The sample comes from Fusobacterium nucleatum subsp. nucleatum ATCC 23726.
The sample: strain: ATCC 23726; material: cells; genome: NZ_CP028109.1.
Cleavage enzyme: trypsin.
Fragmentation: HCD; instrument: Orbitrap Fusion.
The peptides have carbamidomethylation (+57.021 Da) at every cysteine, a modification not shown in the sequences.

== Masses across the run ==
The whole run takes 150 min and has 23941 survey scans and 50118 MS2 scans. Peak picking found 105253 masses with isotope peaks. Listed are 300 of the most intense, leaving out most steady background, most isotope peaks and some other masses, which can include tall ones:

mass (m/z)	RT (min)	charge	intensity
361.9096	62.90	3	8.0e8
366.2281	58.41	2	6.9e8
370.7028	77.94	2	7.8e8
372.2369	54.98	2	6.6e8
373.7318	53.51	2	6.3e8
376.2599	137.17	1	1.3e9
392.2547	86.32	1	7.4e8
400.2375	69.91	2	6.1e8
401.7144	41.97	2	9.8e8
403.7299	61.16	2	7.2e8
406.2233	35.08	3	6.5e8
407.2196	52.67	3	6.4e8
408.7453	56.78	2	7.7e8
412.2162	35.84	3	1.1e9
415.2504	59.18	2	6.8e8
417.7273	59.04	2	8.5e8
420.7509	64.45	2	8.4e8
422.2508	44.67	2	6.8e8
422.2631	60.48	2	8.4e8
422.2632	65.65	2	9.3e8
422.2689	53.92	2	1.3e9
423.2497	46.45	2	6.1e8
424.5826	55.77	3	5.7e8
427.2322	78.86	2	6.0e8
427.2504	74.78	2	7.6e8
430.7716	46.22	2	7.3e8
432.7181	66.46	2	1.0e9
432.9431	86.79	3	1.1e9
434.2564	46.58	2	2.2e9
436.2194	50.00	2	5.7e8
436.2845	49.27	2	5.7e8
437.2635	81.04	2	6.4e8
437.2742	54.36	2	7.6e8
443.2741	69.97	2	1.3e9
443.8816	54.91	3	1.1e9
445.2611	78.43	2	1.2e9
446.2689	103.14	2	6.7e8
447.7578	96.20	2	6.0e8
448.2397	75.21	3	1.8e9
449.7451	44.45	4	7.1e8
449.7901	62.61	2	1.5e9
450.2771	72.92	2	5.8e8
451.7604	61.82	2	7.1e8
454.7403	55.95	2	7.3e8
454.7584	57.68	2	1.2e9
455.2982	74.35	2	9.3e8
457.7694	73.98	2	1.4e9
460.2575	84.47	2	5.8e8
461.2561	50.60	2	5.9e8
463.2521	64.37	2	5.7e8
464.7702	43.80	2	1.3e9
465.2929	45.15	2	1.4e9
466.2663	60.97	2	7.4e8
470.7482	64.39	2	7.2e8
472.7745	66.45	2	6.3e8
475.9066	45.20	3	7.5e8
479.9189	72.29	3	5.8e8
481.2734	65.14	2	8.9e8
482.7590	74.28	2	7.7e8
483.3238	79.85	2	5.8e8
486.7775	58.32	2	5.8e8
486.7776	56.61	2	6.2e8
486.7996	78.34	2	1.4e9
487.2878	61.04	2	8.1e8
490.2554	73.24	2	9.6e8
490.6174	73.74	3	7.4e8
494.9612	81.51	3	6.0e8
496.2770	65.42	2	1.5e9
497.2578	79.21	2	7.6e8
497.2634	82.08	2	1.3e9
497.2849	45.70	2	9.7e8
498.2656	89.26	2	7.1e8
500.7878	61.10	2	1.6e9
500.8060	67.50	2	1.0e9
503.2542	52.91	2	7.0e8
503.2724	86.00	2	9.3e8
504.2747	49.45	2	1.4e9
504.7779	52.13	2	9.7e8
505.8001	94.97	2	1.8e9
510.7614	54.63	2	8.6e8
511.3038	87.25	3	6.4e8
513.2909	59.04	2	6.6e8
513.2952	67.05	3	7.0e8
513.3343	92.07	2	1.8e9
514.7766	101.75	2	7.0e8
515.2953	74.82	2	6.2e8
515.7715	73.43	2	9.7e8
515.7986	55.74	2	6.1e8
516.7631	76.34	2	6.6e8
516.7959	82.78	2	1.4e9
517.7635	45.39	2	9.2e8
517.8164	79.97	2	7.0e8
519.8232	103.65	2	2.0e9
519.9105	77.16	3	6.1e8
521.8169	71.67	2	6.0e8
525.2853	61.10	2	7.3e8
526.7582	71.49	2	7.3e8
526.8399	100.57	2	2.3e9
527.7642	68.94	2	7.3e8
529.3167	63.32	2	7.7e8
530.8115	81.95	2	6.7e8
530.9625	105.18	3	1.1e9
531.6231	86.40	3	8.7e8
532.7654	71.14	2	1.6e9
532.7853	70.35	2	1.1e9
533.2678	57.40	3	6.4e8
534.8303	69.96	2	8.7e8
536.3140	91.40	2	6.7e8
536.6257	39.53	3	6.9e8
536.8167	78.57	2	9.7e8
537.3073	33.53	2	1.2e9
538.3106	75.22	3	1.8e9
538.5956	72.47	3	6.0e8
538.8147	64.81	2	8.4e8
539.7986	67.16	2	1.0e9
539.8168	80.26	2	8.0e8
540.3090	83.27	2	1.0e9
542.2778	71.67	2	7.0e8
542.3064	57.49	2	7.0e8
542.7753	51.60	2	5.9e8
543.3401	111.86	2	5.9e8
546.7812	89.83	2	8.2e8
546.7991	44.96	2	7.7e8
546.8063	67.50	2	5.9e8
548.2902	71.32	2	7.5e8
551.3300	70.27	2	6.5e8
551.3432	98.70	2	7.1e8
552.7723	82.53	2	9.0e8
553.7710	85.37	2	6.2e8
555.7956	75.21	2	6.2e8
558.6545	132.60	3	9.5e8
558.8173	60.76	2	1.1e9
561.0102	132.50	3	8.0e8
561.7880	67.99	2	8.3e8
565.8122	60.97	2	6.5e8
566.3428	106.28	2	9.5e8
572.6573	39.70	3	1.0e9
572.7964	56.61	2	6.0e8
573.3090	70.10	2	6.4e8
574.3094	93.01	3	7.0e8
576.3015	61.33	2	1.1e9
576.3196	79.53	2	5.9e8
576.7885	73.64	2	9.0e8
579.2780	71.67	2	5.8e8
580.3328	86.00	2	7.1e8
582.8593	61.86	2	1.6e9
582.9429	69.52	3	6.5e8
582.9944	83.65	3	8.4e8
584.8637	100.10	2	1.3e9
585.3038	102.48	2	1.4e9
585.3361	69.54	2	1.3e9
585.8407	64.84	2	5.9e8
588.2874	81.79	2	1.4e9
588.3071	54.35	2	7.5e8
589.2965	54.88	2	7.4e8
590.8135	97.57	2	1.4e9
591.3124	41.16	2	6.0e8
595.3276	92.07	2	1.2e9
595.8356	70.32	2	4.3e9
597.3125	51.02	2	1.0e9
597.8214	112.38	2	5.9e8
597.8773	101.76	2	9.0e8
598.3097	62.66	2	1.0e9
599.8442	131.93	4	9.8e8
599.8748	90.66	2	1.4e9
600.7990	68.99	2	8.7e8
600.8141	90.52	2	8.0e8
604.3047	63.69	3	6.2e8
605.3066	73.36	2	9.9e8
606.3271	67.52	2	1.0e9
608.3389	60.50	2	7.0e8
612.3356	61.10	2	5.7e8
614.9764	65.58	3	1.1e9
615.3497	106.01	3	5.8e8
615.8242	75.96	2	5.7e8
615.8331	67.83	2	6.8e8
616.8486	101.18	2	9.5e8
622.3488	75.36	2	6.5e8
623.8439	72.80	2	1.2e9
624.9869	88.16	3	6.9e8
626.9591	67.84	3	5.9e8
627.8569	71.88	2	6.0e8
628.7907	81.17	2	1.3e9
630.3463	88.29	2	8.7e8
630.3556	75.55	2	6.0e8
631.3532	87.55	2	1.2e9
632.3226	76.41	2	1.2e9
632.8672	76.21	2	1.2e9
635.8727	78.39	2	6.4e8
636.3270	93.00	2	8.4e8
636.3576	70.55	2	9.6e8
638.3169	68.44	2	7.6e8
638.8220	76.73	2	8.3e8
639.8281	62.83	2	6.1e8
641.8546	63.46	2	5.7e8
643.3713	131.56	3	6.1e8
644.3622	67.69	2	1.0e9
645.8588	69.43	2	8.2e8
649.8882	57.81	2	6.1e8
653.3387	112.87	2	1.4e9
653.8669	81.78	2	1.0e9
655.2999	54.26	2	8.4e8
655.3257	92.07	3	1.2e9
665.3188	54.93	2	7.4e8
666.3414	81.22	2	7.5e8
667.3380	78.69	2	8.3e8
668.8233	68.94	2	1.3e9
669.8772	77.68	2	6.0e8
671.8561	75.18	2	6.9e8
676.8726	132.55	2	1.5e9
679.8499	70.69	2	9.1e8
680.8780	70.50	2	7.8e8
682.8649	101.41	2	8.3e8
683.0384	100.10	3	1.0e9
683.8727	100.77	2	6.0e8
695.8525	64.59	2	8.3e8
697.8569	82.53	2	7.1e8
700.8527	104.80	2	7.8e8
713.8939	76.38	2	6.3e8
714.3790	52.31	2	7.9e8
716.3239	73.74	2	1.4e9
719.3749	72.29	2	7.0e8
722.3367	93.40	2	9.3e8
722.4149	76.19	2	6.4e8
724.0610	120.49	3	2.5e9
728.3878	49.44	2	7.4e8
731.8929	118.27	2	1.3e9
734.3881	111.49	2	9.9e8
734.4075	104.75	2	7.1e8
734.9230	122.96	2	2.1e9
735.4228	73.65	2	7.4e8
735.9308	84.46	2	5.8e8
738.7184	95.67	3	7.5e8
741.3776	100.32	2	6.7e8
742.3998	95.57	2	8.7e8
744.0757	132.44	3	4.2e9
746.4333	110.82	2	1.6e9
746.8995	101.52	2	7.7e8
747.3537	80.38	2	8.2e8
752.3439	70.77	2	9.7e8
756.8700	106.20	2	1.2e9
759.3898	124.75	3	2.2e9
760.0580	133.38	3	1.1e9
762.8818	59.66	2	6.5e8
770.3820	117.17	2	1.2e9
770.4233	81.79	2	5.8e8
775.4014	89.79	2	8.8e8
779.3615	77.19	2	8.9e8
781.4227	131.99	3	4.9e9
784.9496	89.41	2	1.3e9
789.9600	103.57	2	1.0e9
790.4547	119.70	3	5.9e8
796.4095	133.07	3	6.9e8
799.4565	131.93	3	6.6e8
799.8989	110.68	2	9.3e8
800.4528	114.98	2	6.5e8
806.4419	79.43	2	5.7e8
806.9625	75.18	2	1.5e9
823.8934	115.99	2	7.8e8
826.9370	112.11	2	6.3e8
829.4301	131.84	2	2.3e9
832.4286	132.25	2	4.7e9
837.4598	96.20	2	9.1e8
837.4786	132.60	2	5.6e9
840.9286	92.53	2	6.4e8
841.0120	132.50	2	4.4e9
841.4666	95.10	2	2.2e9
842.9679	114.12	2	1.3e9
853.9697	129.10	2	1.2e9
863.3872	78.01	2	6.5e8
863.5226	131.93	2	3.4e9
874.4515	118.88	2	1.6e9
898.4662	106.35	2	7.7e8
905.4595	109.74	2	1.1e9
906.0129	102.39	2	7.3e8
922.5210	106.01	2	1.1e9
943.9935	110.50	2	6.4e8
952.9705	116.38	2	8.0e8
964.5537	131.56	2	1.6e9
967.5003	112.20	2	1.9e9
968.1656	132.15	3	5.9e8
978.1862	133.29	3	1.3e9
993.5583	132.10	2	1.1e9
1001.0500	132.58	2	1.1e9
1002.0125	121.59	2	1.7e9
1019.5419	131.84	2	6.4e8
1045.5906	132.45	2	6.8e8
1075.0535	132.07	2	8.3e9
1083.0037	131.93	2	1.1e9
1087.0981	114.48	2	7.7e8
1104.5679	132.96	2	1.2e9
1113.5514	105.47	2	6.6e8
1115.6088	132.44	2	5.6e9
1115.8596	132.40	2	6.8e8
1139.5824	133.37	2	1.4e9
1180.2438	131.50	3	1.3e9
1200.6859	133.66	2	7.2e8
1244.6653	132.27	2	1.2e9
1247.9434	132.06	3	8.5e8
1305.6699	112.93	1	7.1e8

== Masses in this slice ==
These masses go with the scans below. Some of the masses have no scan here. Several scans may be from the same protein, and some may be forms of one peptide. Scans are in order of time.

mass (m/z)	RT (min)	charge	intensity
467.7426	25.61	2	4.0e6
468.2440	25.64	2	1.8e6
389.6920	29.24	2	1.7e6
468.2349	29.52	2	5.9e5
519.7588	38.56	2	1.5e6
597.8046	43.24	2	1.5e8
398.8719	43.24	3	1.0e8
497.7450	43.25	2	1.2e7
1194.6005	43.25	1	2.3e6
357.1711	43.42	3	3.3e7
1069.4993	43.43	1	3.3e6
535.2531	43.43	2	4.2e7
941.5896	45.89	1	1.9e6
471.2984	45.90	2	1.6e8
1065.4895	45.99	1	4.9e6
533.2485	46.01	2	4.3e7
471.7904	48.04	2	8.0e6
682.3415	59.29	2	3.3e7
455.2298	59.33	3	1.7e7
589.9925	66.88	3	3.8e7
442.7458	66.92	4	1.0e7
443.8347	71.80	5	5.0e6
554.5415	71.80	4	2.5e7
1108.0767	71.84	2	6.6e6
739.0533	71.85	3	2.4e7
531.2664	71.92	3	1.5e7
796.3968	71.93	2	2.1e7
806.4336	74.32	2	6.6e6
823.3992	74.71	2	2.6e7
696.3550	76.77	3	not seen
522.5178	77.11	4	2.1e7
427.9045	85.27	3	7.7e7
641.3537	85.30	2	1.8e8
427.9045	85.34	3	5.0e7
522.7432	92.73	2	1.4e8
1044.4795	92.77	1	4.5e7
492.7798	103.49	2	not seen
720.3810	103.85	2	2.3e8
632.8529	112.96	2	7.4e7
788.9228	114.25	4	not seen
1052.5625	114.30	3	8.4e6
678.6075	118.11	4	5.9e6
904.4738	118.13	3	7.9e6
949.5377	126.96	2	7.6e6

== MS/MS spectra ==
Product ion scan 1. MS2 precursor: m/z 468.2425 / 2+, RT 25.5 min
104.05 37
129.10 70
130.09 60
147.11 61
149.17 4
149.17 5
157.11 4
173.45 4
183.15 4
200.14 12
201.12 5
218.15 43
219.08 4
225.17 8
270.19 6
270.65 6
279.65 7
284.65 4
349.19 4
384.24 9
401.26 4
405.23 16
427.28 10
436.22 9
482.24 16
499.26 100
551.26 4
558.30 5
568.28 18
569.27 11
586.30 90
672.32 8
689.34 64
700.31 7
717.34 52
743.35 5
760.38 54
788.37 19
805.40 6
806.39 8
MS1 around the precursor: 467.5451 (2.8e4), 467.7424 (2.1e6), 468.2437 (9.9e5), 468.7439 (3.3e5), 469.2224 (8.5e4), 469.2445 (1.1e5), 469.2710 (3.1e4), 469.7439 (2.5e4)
Ions assigned: 499.26 [b4]; 586.30 [b5]; 129.10 [y1-H2O]; 689.34 [a6]; 147.11 [y1]; 130.09 [y1-NH3]; 760.38 [a7]; 717.34 [b6]; 218.15 [y2]; 104.05 [imm M]; 788.37 [b7]; 568.28 [b5-H2O]; 482.24 [b4-NH3]; 200.14 [y2-H2O]; 569.27 [b5-NH3]; 384.24 [b3]; 436.22 [y4]; 700.31 [b6-NH3]; 270.19 [b2]; 201.12 [y2-NH3]; 558.30 [a5]; 284.65 [b5-H2O 2+]; 349.19 [y3]; 219.08 [int. SM]
Possible identities:
#1 RINDSMAK with an M+1 precursor (confidence 0.99)

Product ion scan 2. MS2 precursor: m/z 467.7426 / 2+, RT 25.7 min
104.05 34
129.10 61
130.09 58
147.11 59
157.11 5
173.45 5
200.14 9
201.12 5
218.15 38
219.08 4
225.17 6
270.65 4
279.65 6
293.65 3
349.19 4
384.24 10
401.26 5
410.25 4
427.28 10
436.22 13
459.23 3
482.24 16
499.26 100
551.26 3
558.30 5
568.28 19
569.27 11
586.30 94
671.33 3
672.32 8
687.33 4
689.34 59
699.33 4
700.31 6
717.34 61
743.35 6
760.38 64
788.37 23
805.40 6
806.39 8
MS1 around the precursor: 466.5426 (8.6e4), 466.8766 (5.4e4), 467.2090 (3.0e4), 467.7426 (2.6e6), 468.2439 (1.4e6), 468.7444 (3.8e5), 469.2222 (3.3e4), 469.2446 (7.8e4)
Ions assigned: 499.26 [b4]; 586.30 [b5]; 760.38 [a7]; 129.10 [y1-H2O]; 717.34 [b6]; 689.34 [a6]; 147.11 [y1]; 130.09 [y1-NH3]; 218.15 [y2]; 104.05 [imm M]; 788.37 [b7]; 568.28 [b5-H2O]; 482.24 [b4-NH3]; 436.22 [y4]; 569.27 [b5-NH3]; 384.24 [b3]; 200.14 [y2-H2O]; 700.31 [b6-NH3]; 558.30 [a5]; 201.12 [y2-NH3]; 699.33 [b6-H2O]; 349.19 [y3]; 219.08 [int. SM]; 293.65 [b5 2+]; 459.23 [parent-NH3 2+]
Possible identities:
#1 RINDSMAK (confidence 0.99)

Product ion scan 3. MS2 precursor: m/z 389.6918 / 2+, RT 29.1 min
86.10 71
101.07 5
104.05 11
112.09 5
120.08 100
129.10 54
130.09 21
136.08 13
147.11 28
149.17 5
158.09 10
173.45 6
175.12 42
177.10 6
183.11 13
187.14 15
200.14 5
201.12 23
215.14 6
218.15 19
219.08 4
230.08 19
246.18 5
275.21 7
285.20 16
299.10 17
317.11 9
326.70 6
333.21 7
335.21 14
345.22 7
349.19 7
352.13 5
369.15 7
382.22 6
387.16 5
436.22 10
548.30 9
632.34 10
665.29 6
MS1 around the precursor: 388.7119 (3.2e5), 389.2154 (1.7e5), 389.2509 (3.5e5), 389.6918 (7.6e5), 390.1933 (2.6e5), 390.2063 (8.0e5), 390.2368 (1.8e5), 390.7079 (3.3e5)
Against scan 2, this peptide measures about 156.10 Da lighter. Recurring here: that scan's y1, y2, y3 and y4.
Ions assigned: 86.10 [imm L/I]; 129.10 [y1-H2O]; 147.11 [y1]; 201.12 [y2-NH3]; 130.09 [y1-NH3]; 218.15 [y2]; 299.10 [int. NDS-H2O]; 104.05 [imm M]; 436.22 [y4]; 317.11 [int. NDS]; 349.19 [y3]; 665.29 [y6]; 200.14 [a2]
Possible identities:
#1 INDSMAK (confidence 0.99)

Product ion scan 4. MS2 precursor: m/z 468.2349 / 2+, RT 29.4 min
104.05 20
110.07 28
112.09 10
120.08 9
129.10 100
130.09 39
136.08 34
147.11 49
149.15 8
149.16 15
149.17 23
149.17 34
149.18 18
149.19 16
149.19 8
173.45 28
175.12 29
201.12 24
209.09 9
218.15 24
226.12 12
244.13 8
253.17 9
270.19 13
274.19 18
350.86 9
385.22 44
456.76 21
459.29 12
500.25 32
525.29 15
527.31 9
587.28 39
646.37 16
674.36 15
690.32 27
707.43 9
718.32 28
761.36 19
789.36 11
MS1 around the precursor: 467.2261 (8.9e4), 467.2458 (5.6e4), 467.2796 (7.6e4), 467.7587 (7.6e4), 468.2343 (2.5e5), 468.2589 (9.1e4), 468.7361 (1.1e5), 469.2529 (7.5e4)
Against scan 2, the neutral mass is about 0.98 Da heavier. Recurring here: that scan's y1 and y2. Moved by the same mass: that scan's b3 to 385.22, b4 to 500.25, b5 to 587.28, b6 to 718.32, b7 to 789.36.
Ions assigned: 129.10 [y1-H2O]; 147.11 [y1]; 385.22 [b3]; 130.09 [y1-NH3]; 587.28 [b5]; 500.25 [b4]; 718.32 [b6]; 690.32 [a6]; 218.15 [y2]; 201.12 [y2-NH3]; 104.05 [imm M]; 761.36 [a7]; 270.19 [b2]; 789.36 [b7]; 112.09 [imm R-NH3]; 253.17 [b2-NH3]
Possible identities:
#1 RIN(+0.98)DSMAK (confidence 0.99)

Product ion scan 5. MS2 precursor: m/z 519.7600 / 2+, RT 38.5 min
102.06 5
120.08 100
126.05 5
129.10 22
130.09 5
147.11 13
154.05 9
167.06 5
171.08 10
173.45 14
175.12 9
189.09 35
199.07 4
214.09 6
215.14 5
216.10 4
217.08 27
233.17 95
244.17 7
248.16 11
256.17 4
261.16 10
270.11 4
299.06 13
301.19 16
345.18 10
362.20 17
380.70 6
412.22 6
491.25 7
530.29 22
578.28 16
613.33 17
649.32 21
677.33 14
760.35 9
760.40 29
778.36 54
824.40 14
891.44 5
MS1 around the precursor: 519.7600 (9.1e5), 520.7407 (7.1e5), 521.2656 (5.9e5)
Ions assigned: 120.08 [imm F]; 233.17 [a2]; 778.36 [y7]; 129.10 [y1-H2O]; 649.32 [y6]; 362.20 [y3]; 578.28 [y5]; 147.11 [y1]; 248.16 [y2]; 261.16 [b2]; 345.18 [y3-NH3]; 760.35 [y7-H2O]; 491.25 [y4]; 130.09 [y1-NH3]; 891.44 [y8]; 102.06 [imm E]; 216.10 [int. NT]
Possible identities:
#1 FIEASENTK (confidence 0.99)
Another precursor seems to contribute: SEFM(+15.99)TQGPK (2+), giving 217.08 [b2]; 244.17 [y2]; 301.19 [y3]; 530.29 [y5]; 677.33 [y6]; 824.40 [y7]

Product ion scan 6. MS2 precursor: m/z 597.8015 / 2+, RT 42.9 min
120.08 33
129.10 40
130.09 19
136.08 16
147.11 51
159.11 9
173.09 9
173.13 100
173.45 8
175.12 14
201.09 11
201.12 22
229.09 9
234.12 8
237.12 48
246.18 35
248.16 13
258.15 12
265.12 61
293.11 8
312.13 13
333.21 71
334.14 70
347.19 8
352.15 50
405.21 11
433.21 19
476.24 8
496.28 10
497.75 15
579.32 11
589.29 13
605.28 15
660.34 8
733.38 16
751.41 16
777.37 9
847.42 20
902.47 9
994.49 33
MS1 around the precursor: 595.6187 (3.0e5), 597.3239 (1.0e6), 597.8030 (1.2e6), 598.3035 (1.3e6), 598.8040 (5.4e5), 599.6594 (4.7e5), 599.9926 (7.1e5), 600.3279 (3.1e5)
Ions assigned: 173.13 [a2]; 147.11 [y1]; 129.10 [y1-H2O]; 994.49 [y8]; 120.08 [imm F]; 201.12 [b2]; 847.42 [y7]; 130.09 [y1-NH3]; 733.38 [y6]; 605.28 [y5]; 497.75 [y8 2+]; 258.15 [y2-H2O]; 476.24 [y4]; 347.19 [y3]
Possible identities:
#1 SIFNKEEAEK (confidence 0.99)

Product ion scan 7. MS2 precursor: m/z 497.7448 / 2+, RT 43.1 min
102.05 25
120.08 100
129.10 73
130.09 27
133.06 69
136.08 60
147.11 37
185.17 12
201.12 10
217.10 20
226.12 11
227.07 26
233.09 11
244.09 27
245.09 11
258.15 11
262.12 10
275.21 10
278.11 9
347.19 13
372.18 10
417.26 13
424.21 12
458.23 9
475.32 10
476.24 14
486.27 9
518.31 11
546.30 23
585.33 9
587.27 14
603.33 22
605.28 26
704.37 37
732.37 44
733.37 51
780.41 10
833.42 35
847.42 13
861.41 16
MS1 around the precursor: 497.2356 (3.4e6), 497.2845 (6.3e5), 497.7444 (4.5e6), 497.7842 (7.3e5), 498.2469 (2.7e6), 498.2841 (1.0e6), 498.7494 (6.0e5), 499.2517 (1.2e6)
Compared with scan 6, this peptide measures about 200.11 Da lighter. The two peak together, so the shorter may have broken off the longer in the ion source. Recurring here: scan 6's y1, y3, y4, y5, y6 and y7.
Ions assigned: 120.08 [imm F]; 129.10 [y1-H2O]; 733.37 [y6]; 147.11 [y1]; 130.09 [y1-NH3]; 605.28 [y5]; 102.05 [imm E]; 476.24 [y4]; 587.27 [y5-H2O]; 347.19 [y3]; 847.42 [y7]; 424.21 [y7 2+]; 258.15 [y2-H2O]; 245.09 [b2-NH3]; 262.12 [b2]; 458.23 [y4-H2O]
Possible identities:
#1 FNKEEAEK (confidence 0.99)

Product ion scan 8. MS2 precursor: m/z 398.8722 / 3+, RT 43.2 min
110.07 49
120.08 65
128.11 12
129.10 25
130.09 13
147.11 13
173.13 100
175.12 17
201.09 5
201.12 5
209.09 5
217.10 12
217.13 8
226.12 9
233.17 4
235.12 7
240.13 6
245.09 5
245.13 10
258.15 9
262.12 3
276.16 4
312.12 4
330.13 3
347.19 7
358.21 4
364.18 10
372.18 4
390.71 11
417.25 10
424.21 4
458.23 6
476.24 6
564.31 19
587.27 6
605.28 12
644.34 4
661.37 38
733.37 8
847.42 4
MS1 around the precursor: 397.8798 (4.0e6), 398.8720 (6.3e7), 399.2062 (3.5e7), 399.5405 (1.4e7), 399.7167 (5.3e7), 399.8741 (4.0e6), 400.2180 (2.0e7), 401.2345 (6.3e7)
Same neutral mass as scan 6, at another charge and at about the same time. Shared peaks include that scan's b2, y1, y3, y4, y5, y6 and y7.
Ions assigned: 173.13 [a2]; 120.08 [imm F]; 129.10 [y1-H2O]; 147.11 [y1]; 130.09 [y1-NH3]; 605.28 [y5]; 258.15 [y2-H2O]; 733.37 [y6]; 347.19 [y3]; 458.23 [y4-H2O]; 476.24 [y4]; 587.27 [y5-H2O]; 201.09 [int. EA]; 201.12 [b2]; 276.16 [y2]; 847.42 [y7]; 424.21 [y7 2+]; 312.12 [int. EEA-H2O]; 330.13 [int. EEA]; 262.12 [int. FN]
Possible identities:
#1 SIFNKEEAEK (confidence 0.99)

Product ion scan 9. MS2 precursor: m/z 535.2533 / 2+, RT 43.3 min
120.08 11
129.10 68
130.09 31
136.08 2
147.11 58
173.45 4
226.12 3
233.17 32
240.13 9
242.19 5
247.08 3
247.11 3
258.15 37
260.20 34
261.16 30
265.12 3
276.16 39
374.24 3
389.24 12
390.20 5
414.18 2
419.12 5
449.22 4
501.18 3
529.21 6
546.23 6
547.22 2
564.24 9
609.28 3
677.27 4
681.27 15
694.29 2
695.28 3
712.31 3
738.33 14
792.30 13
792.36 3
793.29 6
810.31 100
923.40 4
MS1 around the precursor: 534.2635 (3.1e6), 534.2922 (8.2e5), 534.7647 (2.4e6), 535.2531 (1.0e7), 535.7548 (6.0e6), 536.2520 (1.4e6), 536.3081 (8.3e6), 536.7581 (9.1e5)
Ions assigned: 810.31 [b6]; 129.10 [y1-H2O]; 147.11 [y1]; 260.20 [y2]; 130.09 [y1-NH3]; 792.30 [b6-H2O]; 564.24 [b4]; 546.23 [b4-H2O]; 793.29 [b6-NH3]; 242.19 [y2-H2O]; 923.40 [b7]; 677.27 [b5-H2O]; 449.22 [b3]; 265.12 [a2]; 695.28 [b5]; 247.08 [int. DM]; 547.22 [b4-NH3]; 136.08 [imm Y]
Possible identities:
#1 EYRDMDIK (confidence 0.99)

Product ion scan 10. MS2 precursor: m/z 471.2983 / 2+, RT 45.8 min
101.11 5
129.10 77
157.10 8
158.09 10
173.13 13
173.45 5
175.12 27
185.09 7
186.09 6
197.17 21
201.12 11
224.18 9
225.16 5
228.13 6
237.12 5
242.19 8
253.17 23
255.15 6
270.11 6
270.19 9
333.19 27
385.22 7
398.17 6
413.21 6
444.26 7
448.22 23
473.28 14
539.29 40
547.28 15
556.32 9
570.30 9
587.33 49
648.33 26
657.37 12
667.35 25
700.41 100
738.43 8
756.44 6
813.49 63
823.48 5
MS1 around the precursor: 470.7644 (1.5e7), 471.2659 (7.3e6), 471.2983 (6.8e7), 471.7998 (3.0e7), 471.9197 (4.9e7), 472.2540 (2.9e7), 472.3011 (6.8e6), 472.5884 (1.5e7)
Ions assigned: 700.41 [y6]; 813.49 [y7]; 587.33 [y5]; 175.12 [y1]; 473.28 [y4]; 158.09 [y1-NH3]; 224.18 [b2-H2O]; 570.30 [y5-NH3]; 270.19 [y2-H2O]; 242.19 [b2]; 385.22 [y3-NH3]; 413.21 [int. INAN]; 228.13 [int. IN]; 186.09 [int. NA]; 101.11 [a1]; 225.16 [b2-NH3]
Possible identities:
#1 KLINANIR (confidence 0.99)

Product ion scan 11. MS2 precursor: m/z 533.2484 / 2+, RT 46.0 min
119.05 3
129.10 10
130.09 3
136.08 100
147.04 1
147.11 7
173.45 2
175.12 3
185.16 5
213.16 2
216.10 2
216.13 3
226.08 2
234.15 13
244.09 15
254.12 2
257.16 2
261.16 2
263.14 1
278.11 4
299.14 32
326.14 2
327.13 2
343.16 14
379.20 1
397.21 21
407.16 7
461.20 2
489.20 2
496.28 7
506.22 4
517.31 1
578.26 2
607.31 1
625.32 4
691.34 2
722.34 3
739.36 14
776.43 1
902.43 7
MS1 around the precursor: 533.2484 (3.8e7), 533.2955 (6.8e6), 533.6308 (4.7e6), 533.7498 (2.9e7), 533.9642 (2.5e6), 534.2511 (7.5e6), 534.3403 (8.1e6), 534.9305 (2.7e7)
Ions assigned: 136.08 [imm Y]; 299.14 [a2]; 397.21 [y3]; 244.09 [int. NE]; 343.16 [int. NEV]; 739.36 [y6]; 234.15 [y2]; 129.10 [y1-H2O]; 496.28 [y4]; 147.11 [y1]; 902.43 [y7]; 407.16 [int. YNE]; 625.32 [y5]; 506.22 [int. YNEV]; 278.11 [int. YN]; 722.34 [y6-NH3]; 130.09 [y1-NH3]; 216.13 [y2-H2O]; 327.13 [b2]; 216.10 [int. NE-CO]; 226.08 [int. NE-H2O]; 379.20 [y3-H2O]; 607.31 [y5-H2O]; 263.14 [int. VY]
Possible identities:
#1 YYNEVYSK (confidence 0.99)

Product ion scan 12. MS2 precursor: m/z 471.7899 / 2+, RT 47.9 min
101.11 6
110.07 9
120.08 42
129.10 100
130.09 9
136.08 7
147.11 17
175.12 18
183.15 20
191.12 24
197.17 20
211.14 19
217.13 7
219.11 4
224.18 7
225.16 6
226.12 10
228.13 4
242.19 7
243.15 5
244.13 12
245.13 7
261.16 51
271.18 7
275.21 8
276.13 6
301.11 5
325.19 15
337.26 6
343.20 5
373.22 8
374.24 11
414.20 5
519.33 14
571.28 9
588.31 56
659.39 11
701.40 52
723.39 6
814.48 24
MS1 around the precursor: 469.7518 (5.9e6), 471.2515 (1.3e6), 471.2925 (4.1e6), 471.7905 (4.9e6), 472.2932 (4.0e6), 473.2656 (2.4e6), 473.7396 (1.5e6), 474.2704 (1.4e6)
Against scan 10, the neutral mass is about 0.98 Da heavier. Shared peaks include scan 10's b2 and y1. Shifted by that mass: scan 10's y5 to 588.31, y6 to 701.40, y7 to 814.48.
Ions assigned: 588.31 [y5]; 701.40 [y6]; 814.48 [y7]; 175.12 [y1]; 571.28 [y5-NH3]; 224.18 [b2-H2O]; 242.19 [b2]; 271.18 [y2-NH3]; 101.11 [a1]; 337.26 [b3-H2O]; 225.16 [b2-NH3]; 301.11 [int. NAN(+0.98)]; 414.20 [int. INAN(+0.98)]
Possible identities:
#1 KLINAN(+0.98)IR (confidence 0.80)
#2 KLIN(+0.98)ANIR (confidence 0.10)
The doubt is over which residue is modified.

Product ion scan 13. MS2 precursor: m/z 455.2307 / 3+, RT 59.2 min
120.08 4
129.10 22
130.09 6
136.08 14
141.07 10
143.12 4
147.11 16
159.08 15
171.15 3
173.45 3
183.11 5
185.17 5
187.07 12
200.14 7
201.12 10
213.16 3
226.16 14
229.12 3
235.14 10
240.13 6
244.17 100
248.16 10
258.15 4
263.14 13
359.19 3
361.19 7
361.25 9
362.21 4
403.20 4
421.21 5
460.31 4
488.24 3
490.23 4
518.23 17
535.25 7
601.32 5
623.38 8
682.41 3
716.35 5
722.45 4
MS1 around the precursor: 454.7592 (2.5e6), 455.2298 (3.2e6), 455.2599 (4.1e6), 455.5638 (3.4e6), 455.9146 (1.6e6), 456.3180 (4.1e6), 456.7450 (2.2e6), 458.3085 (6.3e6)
Ions assigned: 244.17 [y2]; 129.10 [y1-H2O]; 518.23 [b4-NH3]; 147.11 [y1]; 136.08 [imm Y]; 226.16 [y2-H2O]; 201.12 [int. ID-CO]; 535.25 [b4]; 240.13 [b2-H2O]; 130.09 [y1-NH3]; 601.32 [y5]; 421.21 [b3]; 716.35 [y6]; 258.15 [b2]; 403.20 [b3-H2O]; 229.12 [int. ID]; 359.19 [y3]; 488.24 [y4]
Possible identities:
#1 KEYNIDLEDPK (confidence 0.99)
Another precursor seems to contribute: GEVYVLTK (2+), giving 187.07 [b2]; 248.16 [y2]; 361.25 [y3]; 460.31 [y4]; 623.38 [y5]; 722.45 [y6]

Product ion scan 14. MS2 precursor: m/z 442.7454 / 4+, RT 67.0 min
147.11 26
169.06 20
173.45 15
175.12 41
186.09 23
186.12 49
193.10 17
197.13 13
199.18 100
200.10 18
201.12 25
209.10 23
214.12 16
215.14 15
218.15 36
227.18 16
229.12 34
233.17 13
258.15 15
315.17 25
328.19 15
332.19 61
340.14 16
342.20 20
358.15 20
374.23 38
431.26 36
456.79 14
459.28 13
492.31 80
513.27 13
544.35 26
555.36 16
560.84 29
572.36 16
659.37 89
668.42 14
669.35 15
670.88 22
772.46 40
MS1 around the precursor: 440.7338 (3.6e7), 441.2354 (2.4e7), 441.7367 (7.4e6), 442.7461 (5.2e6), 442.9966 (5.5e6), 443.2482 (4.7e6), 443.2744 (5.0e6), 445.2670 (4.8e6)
Ions assigned: 492.31 [y9 2+]; 175.12 [y1]; 374.23 [y10 3+]; 560.84 [y10 2+]; 186.09 [b2]; 670.88 [y12 2+]; 169.06 [b2-NH3]; 358.15 [int. GYH]; 572.36 [y5]; 456.79 [y8 2+]; 668.42 [y6-NH3]; 459.28 [y4]
Possible identities:
#1 ANELGYHAQVILAGRR (confidence 0.99)

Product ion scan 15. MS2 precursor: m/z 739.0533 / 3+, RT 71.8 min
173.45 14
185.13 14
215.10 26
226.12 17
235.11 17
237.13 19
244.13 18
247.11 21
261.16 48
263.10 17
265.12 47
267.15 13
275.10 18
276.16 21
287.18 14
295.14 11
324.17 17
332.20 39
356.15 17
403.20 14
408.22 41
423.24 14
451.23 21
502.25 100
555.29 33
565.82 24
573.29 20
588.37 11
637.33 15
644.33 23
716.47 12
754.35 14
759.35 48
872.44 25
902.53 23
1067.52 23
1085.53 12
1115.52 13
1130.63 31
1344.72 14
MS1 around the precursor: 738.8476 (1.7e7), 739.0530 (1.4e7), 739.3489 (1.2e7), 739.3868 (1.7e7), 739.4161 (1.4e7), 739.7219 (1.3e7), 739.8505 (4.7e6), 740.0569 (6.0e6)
Ions assigned: 265.12 [a2]; 1130.63 [y10]; 565.82 [y10 2+]; 1067.52 [b10-H2O]; 902.53 [y8]; 451.23 [int. HVVD]; 275.10 [b2-H2O]; 244.13 [int. GVS]; 324.17 [int. SVH]; 226.12 [int. GVS-H2O]; 423.24 [int. VSVH]; 754.35 [b7-H2O]; 1344.72 [y12]; 716.47 [y6]; 1085.53 [b10]; 588.37 [y5]
Possible identities:
#1 EYGVSVHVVDPMADKIEAKK (confidence 0.90)

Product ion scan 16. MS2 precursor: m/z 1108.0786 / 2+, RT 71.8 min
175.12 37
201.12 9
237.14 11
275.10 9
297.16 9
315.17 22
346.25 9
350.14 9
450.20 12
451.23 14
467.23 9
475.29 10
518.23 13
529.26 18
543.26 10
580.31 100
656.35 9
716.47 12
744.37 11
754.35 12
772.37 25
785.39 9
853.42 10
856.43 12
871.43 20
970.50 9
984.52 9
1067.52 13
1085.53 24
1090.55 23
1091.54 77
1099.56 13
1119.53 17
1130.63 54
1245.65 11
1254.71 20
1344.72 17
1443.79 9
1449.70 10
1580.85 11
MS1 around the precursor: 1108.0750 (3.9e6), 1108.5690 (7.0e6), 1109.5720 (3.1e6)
Same neutral mass as scan 15, in a different charge state and at about the same time. The peaks in common include that scan's b10, y6, y10 and y12.
Ions assigned: 1130.63 [y10]; 772.37 [b7]; 1085.53 [b10]; 315.17 [int. ADK]; 871.43 [b8]; 1344.72 [y12]; 451.23 [int. HVVD]; 1099.56 [parent-NH3 2+]; 1067.52 [b10-H2O]; 518.23 [b5-H2O]; 754.35 [b7-H2O]; 716.47 [y6]; 237.14 [int. VH]; 1245.65 [y11]; 1580.85 [y14]; 744.37 [a7]; 475.29 [y4]; 853.42 [b8-H2O]; 543.26 [int. PMADK]; 346.25 [y3]; 350.14 [b3]; 656.35 [int. PMADKI]; 275.10 [b2-H2O]; 970.50 [b9]; 1443.79 [y13]
Possible identities:
#1 EYGVSVHVVDPMADKIEAKK (confidence 0.90)

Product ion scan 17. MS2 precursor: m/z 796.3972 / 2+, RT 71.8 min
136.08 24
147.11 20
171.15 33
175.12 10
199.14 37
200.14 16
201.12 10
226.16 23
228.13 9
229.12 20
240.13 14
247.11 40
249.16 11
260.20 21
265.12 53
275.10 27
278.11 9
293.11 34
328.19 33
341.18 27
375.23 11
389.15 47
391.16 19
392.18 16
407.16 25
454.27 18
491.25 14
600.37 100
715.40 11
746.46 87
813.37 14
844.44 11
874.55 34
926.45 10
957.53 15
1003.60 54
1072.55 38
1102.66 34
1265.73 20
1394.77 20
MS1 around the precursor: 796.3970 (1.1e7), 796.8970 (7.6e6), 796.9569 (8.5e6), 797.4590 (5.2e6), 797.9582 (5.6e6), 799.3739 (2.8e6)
Ions assigned: 600.37 [y5]; 265.12 [a2]; 389.15 [b3-H2O]; 1072.55 [y9]; 293.11 [b2]; 341.18 [int. DPK]; 275.10 [b2-H2O]; 407.16 [b3]; 136.08 [imm Y]; 226.16 [int. PK]; 260.20 [y2]; 229.12 [int. ID]; 147.11 [y1]; 454.27 [int. PKDI]; 200.14 [int. NI-CO]; 957.53 [y8]; 844.44 [y7]; 375.23 [y3]; 715.40 [y6]; 201.12 [int. ID-CO]; 228.13 [int. NI]; 278.11 [int. YN]
Possible identities:
#1 EYNIDLEDPKDIK (confidence 0.99)

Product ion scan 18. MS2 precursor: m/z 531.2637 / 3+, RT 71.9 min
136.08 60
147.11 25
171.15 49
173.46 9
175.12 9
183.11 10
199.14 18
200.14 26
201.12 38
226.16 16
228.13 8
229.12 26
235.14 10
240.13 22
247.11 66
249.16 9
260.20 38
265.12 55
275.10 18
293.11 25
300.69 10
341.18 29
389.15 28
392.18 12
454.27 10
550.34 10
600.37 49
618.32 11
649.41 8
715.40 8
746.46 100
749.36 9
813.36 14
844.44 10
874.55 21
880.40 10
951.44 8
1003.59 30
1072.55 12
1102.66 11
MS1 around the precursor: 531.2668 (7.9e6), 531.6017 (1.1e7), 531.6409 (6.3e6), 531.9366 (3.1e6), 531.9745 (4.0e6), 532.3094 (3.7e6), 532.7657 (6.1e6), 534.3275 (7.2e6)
The same neutral mass as scan 17, at another charge and at about the same time. Shared peaks include scan 17's b2, y1, y2, y5, y6, y7 and y9.
Ions assigned: 136.08 [imm Y]; 265.12 [a2]; 600.37 [y5]; 260.20 [y2]; 341.18 [int. DPK]; 389.15 [b3-H2O]; 293.11 [b2]; 147.11 [y1]; 275.10 [b2-H2O]; 1072.55 [y9]; 454.27 [int. PKDI]; 300.69 [y5 2+]; 844.44 [y7]; 715.40 [y6]
Possible identities:
#1 EYNIDLEDPKDIK (confidence 0.90)
Another precursor seems to contribute: VVEYVEKPVIVYR (3+), giving 175.12 [y1]; 199.14 [b2]; 550.34 [y4]; 649.41 [y5]; 746.46 [y6]; 874.55 [y7]; 1003.59 [y8]; 1102.66 [y9]

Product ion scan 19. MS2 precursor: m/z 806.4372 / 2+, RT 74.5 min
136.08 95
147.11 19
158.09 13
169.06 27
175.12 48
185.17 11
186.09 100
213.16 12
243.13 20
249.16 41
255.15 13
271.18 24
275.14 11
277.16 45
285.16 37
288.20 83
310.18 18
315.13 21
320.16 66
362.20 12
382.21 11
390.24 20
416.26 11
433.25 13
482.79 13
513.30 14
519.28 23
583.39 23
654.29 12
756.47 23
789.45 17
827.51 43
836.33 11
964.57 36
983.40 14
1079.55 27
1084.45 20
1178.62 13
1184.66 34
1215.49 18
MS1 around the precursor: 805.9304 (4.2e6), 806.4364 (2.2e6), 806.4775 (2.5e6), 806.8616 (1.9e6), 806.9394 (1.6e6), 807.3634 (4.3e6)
Compared with scan 14, the neutral mass is about 156.09 Da lighter. The peaks in common include that scan's b2 and y1. Shifted by that mass, divided by the ion's charge: scan 14's y5 to 416.26 (y4 here), y10 2+ to 482.79 (y9 2+ here).
Ions assigned: 186.09 [b2]; 136.08 [imm Y]; 175.12 [y1]; 827.51 [y8]; 964.57 [y9]; 1184.66 [y11]; 169.06 [b2-NH3]; 756.47 [y7]; 315.13 [b3]; 243.13 [int. EL]; 158.09 [a2]; 482.79 [y9 2+]; 213.16 [int. VI]; 185.17 [int. VI-CO]; 416.26 [y4]
Possible identities:
#1 ANELGYHAQVILAGR (confidence 0.99)
Another precursor seems to contribute: GQVLMTFDDDETNK (2+), giving 147.11 [y1]; 285.16 [b3]; 362.20 [y3]; 836.33 [y7]; 983.40 [y8]; 1084.45 [y9]; 1215.49 [y10]

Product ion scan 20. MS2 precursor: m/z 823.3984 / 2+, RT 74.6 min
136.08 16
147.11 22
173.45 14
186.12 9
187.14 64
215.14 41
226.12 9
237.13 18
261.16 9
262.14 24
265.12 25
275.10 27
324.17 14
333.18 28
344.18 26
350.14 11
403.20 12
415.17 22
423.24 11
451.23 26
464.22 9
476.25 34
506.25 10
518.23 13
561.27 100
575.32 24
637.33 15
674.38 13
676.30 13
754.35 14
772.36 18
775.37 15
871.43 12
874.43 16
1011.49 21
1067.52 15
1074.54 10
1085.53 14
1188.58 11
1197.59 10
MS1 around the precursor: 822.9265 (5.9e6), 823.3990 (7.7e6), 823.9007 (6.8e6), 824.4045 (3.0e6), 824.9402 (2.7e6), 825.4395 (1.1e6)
Compared with scan 15, this peptide measures about 569.36 Da lighter. Recurring here: scan 15's b10. Shifted by that mass: that scan's y6 to 147.11 (y1 here), y8 to 333.18 (y3 here), y10 to 561.27 (y5 here), y12 to 775.37 (y7 here).
Ions assigned: 561.27 [y5]; 333.18 [y3]; 275.10 [b2-H2O]; 451.23 [int. HVVD]; 265.12 [a2]; 262.14 [y2]; 147.11 [y1]; 415.17 [int. DPMA]; 1011.49 [y9]; 772.36 [b7]; 237.13 [int. VH]; 874.43 [y8]; 136.08 [imm Y]; 775.37 [y7]; 1067.52 [b10-H2O]; 754.35 [b7-H2O]; 324.17 [int. SVH]; 1085.53 [b10]; 518.23 [b5-H2O]; 676.30 [y6]; 871.43 [b8]; 350.14 [b3]; 423.24 [int. VSVH]; 1197.59 [y11]; 506.25 [y9 2+]; 464.22 [y4]
Possible identities:
#1 EYGVSVHVVDPMADK (confidence 0.99)
Another precursor seems to contribute: TIEINGEDVVVSQGGK (2+), giving 215.14 [b2]; 261.16 [y3]; 344.18 [b3]; 476.25 [y5]; 575.32 [y6]; 674.38 [y7]; 1074.54 [y11]; 1188.58 [y12]

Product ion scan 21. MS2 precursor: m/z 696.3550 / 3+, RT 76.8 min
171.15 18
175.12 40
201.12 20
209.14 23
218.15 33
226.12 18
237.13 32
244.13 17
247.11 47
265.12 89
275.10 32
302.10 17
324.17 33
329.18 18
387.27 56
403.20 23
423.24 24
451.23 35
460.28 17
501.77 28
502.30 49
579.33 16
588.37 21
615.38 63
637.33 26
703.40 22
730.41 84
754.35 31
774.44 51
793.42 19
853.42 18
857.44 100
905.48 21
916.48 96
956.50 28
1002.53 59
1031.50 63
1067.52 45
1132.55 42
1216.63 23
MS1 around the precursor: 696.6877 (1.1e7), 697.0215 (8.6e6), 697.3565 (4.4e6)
Relative to scan 15, the neutral mass is about 128.09 Da lighter. Shifted by that mass, divided by the ion's charge: that scan's y5 to 460.28 (y4 here), y6 to 588.37 (y5 here), y8 to 774.44 (y7 here), y10 to 1002.53 (y9 here), y10 2+ to 501.77 (y9 2+ here).
Ions assigned: 265.12 [a2]; 1002.53 [y9]; 774.44 [y7]; 1067.52 [b10-H2O]; 451.23 [int. HVVD]; 324.17 [int. SVH]; 218.15 [y2]; 275.10 [b2-H2O]; 754.35 [b7-H2O]; 501.77 [y9 2+]; 423.24 [int. VSVH]; 1216.63 [y11]; 703.40 [y6]; 905.48 [y8]; 588.37 [y5]; 201.12 [y2-NH3]; 329.18 [y3-H2O]; 226.12 [int. GVS-H2O]; 853.42 [b8-H2O]; 244.13 [int. GVS]; 460.28 [y4]
Possible identities:
#1 EYGVSVHVVDPMADKIEAK (confidence 0.90)
Another precursor seems to contribute: KISVQEGDVTDGEDLDLVR (3+), giving 175.12 [y1]; 387.27 [y3]; 502.30 [y4]; 615.38 [y5]; 730.41 [y6]; 857.44 [b8]; 916.48 [y8]; 956.50 [b9]; 1031.50 [y9]; 1132.55 [y10]

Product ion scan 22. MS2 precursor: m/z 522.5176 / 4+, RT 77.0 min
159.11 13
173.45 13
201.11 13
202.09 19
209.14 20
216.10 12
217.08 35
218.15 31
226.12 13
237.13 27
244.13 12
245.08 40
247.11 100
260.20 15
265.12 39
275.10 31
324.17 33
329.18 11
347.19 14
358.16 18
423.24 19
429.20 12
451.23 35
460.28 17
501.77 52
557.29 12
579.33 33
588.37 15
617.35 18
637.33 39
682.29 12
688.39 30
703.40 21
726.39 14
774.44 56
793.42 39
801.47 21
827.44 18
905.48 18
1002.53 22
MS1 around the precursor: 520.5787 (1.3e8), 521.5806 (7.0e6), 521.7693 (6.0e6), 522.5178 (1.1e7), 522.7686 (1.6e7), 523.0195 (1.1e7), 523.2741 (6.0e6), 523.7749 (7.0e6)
The same neutral mass as scan 21, at another charge and at about the same time. Shared peaks include that scan's y2, y4, y5, y6, y7, y8, y9 and y9 2+.
Ions assigned: 774.44 [y7]; 501.77 [y9 2+]; 265.12 [a2]; 451.23 [int. HVVD]; 324.17 [int. SVH]; 275.10 [b2-H2O]; 218.15 [y2]; 1002.53 [y9]; 703.40 [y6]; 423.24 [int. VSVH]; 905.48 [y8]; 460.28 [y4]; 588.37 [y5]; 347.19 [y3]; 226.12 [int. GVS-H2O]; 244.13 [int. GVS]; 329.18 [y3-H2O]
Possible identities:
#1 EYGVSVHVVDPMADKIEAK (confidence 0.90)

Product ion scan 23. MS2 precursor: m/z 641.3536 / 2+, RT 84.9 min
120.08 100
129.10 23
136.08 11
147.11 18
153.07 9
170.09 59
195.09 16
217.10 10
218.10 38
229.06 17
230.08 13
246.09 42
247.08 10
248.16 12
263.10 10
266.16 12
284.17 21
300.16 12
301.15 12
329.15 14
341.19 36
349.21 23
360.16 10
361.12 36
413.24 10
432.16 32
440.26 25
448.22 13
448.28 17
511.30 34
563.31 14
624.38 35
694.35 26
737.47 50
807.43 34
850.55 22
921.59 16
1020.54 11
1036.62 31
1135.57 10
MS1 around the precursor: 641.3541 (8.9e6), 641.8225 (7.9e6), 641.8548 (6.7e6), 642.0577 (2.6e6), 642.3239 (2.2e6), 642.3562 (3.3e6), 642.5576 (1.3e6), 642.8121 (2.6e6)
Ions assigned: 737.47 [y7]; 246.09 [b2]; 218.10 [a2]; 341.19 [y3]; 361.12 [b3]; 624.38 [y6]; 511.30 [y5]; 432.16 [b4]; 1036.62 [y10]; 440.26 [y4]; 129.10 [y1-H2O]; 850.55 [y8]; 284.17 [y2]; 147.11 [y1]; 229.06 [b2-NH3]; 921.59 [y9]; 195.09 [int. GH]; 300.16 [int. DAI]; 266.16 [y2-H2O]; 413.24 [int. DAII]; 247.08 [int. MD]
Possible identities:
#1 NMDAIIIAVGHK (confidence 0.99)

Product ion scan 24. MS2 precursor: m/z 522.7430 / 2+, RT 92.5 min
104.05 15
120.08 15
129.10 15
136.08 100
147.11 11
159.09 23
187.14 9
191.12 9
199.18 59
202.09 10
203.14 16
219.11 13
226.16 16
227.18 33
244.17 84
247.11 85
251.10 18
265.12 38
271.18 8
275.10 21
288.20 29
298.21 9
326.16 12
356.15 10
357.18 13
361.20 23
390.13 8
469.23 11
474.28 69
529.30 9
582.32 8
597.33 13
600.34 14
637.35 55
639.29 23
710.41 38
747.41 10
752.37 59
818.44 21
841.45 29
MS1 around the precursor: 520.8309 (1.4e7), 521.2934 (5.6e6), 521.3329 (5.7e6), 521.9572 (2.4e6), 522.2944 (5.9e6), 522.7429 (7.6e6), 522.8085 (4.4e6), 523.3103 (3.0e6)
Ions assigned: 136.08 [imm Y]; 474.28 [y3]; 752.37 [y5]; 637.35 [y4]; 265.12 [a2]; 288.20 [y2]; 159.09 [imm W]; 275.10 [b2-H2O]; 390.13 [b3-H2O]; 271.18 [y2-NH3]
Possible identities:
#1 EYDYWRL (confidence 0.99)
Another precursor seems to contribute: LLAFAGLDPK (2+), giving 147.11 [y1]; 227.18 [b2]; 244.17 [y2]; 298.21 [b3]; 529.30 [y5]; 600.34 [y6]; 747.41 [y7]; 818.44 [y8]

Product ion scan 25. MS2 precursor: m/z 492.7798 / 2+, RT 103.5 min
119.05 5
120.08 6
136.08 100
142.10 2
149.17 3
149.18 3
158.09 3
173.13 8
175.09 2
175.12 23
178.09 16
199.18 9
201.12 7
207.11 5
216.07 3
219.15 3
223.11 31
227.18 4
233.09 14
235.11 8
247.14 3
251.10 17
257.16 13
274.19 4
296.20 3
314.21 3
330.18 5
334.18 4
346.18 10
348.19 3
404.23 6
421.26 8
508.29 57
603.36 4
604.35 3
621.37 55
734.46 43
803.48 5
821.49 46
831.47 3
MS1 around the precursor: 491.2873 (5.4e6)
Ions assigned: 136.08 [imm Y]; 508.29 [y4]; 621.37 [y5]; 821.49 [y7]; 734.46 [y6]; 223.11 [a2]; 175.12 [y1]; 251.10 [b2]; 233.09 [b2-H2O]; 257.16 [y2-NH3]; 346.18 [b3-H2O]; 199.18 [int. LL-CO]; 421.26 [y3]; 235.11 [int. SF]; 173.13 [int. SL-CO]; 201.12 [int. SL]; 120.08 [imm F]; 404.23 [y3-NH3]; 803.48 [y7-H2O]; 207.11 [int. SF-CO]; 330.18 [int. LSF-H2O]; 227.18 [int. LL]; 274.19 [y2]; 603.36 [y5-H2O]; 334.18 [int. SFV]; 314.21 [int. SLL]; 219.15 [int. FV-CO]; 158.09 [y1-NH3]; 348.19 [int. LSF]; 604.35 [y5-NH3]; 296.20 [int. SLL-H2O]; 247.14 [int. FV]
Possible identities:
#1 YSLLSFVR (confidence 0.99)

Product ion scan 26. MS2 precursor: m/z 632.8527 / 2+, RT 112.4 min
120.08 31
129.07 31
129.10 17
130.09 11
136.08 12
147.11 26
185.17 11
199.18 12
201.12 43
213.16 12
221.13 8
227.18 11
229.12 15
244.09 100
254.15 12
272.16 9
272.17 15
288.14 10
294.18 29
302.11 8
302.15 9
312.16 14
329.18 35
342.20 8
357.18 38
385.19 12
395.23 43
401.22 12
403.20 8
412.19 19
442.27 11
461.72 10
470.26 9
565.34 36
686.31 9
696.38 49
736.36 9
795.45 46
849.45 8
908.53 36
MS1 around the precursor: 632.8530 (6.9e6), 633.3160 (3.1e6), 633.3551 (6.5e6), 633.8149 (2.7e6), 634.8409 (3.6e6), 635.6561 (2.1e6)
Ions assigned: 244.09 [b3]; 696.38 [y6]; 795.45 [y7]; 395.23 [y3]; 201.12 [int. DI-CO]; 357.18 [b4]; 908.53 [y8]; 565.34 [y5]; 329.18 [a4]; 129.07 [b2]; 120.08 [imm F]; 294.18 [y2]; 147.11 [y1]; 129.10 [y1-H2O]; 229.12 [int. DI]; 213.16 [int. LV]; 401.22 [int. LVMG]; 254.15 [int. GLT-H2O]; 199.18 [int. IL-CO]; 442.27 [a5]; 185.17 [int. LV-CO]; 130.09 [y1-NH3]; 227.18 [int. IL]; 288.14 [int. VMG]; 302.15 [int. MGL]; 470.26 [b5]; 272.16 [int. GLT]; 342.20 [int. DIL]; 403.20 [int. MGLT]
Possible identities:
#1 GADILVMGLTFK (confidence 0.99)

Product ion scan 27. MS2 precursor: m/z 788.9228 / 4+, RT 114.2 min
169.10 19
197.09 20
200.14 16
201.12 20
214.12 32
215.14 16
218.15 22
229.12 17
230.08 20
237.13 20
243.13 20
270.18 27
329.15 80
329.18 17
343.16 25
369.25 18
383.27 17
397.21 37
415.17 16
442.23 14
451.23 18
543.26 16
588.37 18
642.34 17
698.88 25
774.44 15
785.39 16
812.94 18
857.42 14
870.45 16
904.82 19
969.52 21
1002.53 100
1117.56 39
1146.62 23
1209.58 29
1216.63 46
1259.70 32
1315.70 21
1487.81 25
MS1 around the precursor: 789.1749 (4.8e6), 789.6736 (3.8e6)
Relative to scan 21, this peptide measures about 1065.62 Da heavier. The peaks in common include that scan's y2, y5, y7, y9 and y11.
Ions assigned: 1002.53 [y9]; 329.15 [b3]; 1216.63 [y11]; 1117.56 [y10]; 214.12 [b2]; 343.16 [int. NDI]; 218.15 [y2]; 1315.70 [y12]; 237.13 [int. VH]; 243.13 [int. LE]; 230.08 [int. ND]; 201.12 [y2-NH3]; 197.09 [b2-NH3]; 451.23 [int. HVVD]; 588.37 [y5]; 329.18 [y3-H2O]; 229.12 [int. DI]; 543.26 [int. PMADK]; 200.14 [y2-H2O]; 415.17 [int. DPMA]; 215.14 [int. LE-CO]; 774.44 [y7]; 442.23 [b4]
Possible identities:
#1 VNDIILELREYGVSVHVVDPMADKIEAK (confidence 0.90)

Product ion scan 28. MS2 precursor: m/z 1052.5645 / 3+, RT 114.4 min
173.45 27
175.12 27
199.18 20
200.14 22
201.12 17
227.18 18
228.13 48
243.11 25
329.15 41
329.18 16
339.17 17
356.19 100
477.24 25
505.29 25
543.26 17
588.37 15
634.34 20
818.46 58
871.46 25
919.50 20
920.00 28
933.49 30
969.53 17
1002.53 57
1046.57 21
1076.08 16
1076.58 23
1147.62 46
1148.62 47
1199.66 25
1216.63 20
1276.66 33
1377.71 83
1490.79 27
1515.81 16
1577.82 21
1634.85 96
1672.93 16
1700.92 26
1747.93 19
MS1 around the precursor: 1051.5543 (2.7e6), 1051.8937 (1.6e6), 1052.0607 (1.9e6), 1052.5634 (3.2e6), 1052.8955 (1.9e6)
Ions assigned: 1002.53 [y9]; 329.15 [b3]; 920.00 [b16 2+ isotope]; 1700.92 [b15]; 1076.58 [b19 2+ isotope]; 200.14 [y2-H2O]; 1216.63 [y11]; 919.50 [b16 2+]; 201.12 [y2-NH3]; 329.18 [y3-H2O]; 1672.93 [a15]; 1076.08 [b19 2+]; 588.37 [y5]
Possible identities:
#1 VNDIILELREYGVSVHVVDPMADKIEAK with an M+3 precursor (confidence 0.60)
#2 something else (confidence 0.40)

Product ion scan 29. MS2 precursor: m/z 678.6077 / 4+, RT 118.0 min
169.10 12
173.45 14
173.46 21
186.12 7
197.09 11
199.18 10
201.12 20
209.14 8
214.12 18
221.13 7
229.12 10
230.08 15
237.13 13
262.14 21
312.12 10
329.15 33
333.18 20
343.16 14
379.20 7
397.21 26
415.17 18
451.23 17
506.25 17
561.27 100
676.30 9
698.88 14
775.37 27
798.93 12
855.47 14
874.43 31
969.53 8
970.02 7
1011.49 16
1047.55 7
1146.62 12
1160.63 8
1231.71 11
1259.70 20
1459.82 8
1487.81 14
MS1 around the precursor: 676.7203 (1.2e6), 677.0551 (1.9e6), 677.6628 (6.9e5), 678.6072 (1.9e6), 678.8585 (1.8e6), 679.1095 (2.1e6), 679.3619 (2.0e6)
Against scan 27, this peptide measures about 441.26 Da lighter. The peaks in common include that scan's b2 and b3. Moved by the same mass: scan 27's y7 to 333.18 (y3 here), y9 to 561.27 (y5 here), y10 to 676.30 (y6 here), y11 to 775.37 (y7 here), y12 to 874.43 (y8 here).
Ions assigned: 561.27 [y5]; 329.15 [b3]; 874.43 [y8]; 775.37 [y7]; 262.14 [y2]; 333.18 [y3]; 201.12 [int. DI-CO]; 415.17 [int. DPMA]; 214.12 [b2]; 506.25 [y9 2+]; 451.23 [int. HVVD]; 1011.49 [y9]; 230.08 [int. ND]; 343.16 [int. NDI]; 237.13 [int. VH]; 197.09 [b2-NH3]; 312.12 [b3-NH3]; 229.12 [int. DI]; 676.30 [y6]; 209.14 [int. VH-CO]; 186.12 [a2]
Possible identities:
#1 VNDIILELREYGVSVHVVDPMADK (confidence 0.90)

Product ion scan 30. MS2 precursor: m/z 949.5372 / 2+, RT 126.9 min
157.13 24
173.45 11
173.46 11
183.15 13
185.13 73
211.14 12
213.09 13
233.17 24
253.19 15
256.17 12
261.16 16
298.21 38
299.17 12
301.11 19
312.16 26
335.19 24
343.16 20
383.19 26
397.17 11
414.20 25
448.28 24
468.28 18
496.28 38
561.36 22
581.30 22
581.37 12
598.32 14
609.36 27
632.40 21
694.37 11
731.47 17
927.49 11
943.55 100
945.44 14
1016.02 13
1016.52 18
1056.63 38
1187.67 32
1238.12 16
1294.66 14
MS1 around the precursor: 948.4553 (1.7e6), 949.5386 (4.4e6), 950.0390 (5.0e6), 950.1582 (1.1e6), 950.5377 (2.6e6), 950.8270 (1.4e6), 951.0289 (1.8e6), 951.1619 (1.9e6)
Ions assigned: 943.55 [y9]; 185.13 [b2]; 1056.63 [y10]; 298.21 [b3]; 496.28 [int. PDVAL]; 1187.67 [y11]; 609.36 [int. PDVALL]; 383.19 [int. PDVA]; 312.16 [int. PDV]; 414.20 [int. LAND]; 448.28 [y4]; 157.13 [a2]; 335.19 [y3]; 561.36 [y5]; 581.30 [b6-NH3]; 632.40 [y6]; 343.16 [int. NDL]; 301.11 [int. AND]; 731.47 [y7]; 598.32 [b6]; 183.15 [int. LP-CO]; 213.09 [int. PD]; 299.17 [int. LAN]; 211.14 [int. LP]; 256.17 [int. ALA]; 694.37 [b7-NH3]
Possible identities:
#1 IALANDLMLPDVALLSTK (confidence 0.99)

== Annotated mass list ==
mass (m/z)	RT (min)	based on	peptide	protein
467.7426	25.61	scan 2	RINDSMAK	wbtE
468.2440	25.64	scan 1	RINDSMAK with an M+1 precursor	wbtE
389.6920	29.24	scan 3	INDSMAK	wbtE
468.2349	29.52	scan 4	RIN(+0.98)DSMAK	wbtE
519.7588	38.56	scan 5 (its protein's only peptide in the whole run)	FIEASENTK	Lipoprotein (D5REF9) (rests on one peptide)
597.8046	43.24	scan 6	SIFNKEEAEK	wbtE
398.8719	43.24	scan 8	SIFNKEEAEK	wbtE
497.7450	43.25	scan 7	FNKEEAEK	wbtE
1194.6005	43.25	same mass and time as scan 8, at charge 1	SIFNKEEAEK	wbtE
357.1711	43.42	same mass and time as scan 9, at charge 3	EYRDMDIK	wbtE
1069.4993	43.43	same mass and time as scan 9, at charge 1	EYRDMDIK	wbtE
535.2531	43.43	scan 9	EYRDMDIK	wbtE
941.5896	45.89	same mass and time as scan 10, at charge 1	KLINANIR	wbtE
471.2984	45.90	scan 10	KLINANIR	wbtE
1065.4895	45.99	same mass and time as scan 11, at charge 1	YYNEVYSK	wbtE
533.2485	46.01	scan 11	YYNEVYSK	wbtE
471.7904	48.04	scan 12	KLINAN(+0.98)IR (site uncertain)	wbtE
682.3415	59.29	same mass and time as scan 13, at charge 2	KEYNIDLEDPK	wbtE
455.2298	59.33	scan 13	KEYNIDLEDPK	wbtE
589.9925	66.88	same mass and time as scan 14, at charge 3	ANELGYHAQVILAGRR	wbtE
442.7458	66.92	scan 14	ANELGYHAQVILAGRR	wbtE
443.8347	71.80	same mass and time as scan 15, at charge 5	EYGVSVHVVDPMADKIEAKK	wbtE
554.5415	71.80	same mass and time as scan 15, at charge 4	EYGVSVHVVDPMADKIEAKK	wbtE
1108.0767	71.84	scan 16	EYGVSVHVVDPMADKIEAKK	wbtE
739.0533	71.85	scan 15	EYGVSVHVVDPMADKIEAKK	wbtE
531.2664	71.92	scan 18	EYNIDLEDPKDIK	wbtE
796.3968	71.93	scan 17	EYNIDLEDPKDIK	wbtE
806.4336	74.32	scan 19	ANELGYHAQVILAGR	wbtE
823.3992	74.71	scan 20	EYGVSVHVVDPMADK	wbtE
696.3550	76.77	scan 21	EYGVSVHVVDPMADKIEAK	wbtE
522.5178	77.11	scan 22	EYGVSVHVVDPMADKIEAK	wbtE
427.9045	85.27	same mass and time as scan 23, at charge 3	NMDAIIIAVGHK	wbtE
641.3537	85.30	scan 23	NMDAIIIAVGHK	wbtE
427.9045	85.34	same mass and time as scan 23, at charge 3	NMDAIIIAVGHK	wbtE
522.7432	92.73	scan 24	EYDYWRL	wbtE
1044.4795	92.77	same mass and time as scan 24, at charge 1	EYDYWRL	wbtE
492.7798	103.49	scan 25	YSLLSFVR	adh
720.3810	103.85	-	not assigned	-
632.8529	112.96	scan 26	GADILVMGLTFK	wbtE
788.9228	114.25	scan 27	VNDIILELREYGVSVHVVDPMADKIEAK	wbtE
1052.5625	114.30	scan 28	VNDIILELREYGVSVHVVDPMADKIEAK with an M+3 precursor (uncertain)	wbtE, if the peptide is right
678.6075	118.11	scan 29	VNDIILELREYGVSVHVVDPMADK	wbtE
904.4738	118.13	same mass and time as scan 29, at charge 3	VNDIILELREYGVSVHVVDPMADK	wbtE
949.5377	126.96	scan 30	IALANDLMLPDVALLSTK	adh

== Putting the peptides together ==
- Scans 1, 2, 3, 4, 6, 7, 8, 9, 10, 11, 12, 13, 14, 15, 16, 17, 18, 19, 20, 21, 22, 23, 24, 26, 27 and 29: 19 peptides of Nucleotide sugar dehydrogenase (wbtE, D5RFH2). These scans cover residues 272-294, 303-310, 313-324, 335-396, 401-408 and 416-432 of its 432 residues. Scan 28 may belong here too.
- Scans 25 and 30: 2 peptides of Alcohol dehydrogenase, iron-dependent (adh, D5REA9). These scans cover residues 146-163 and 303-310 of its 372 residues.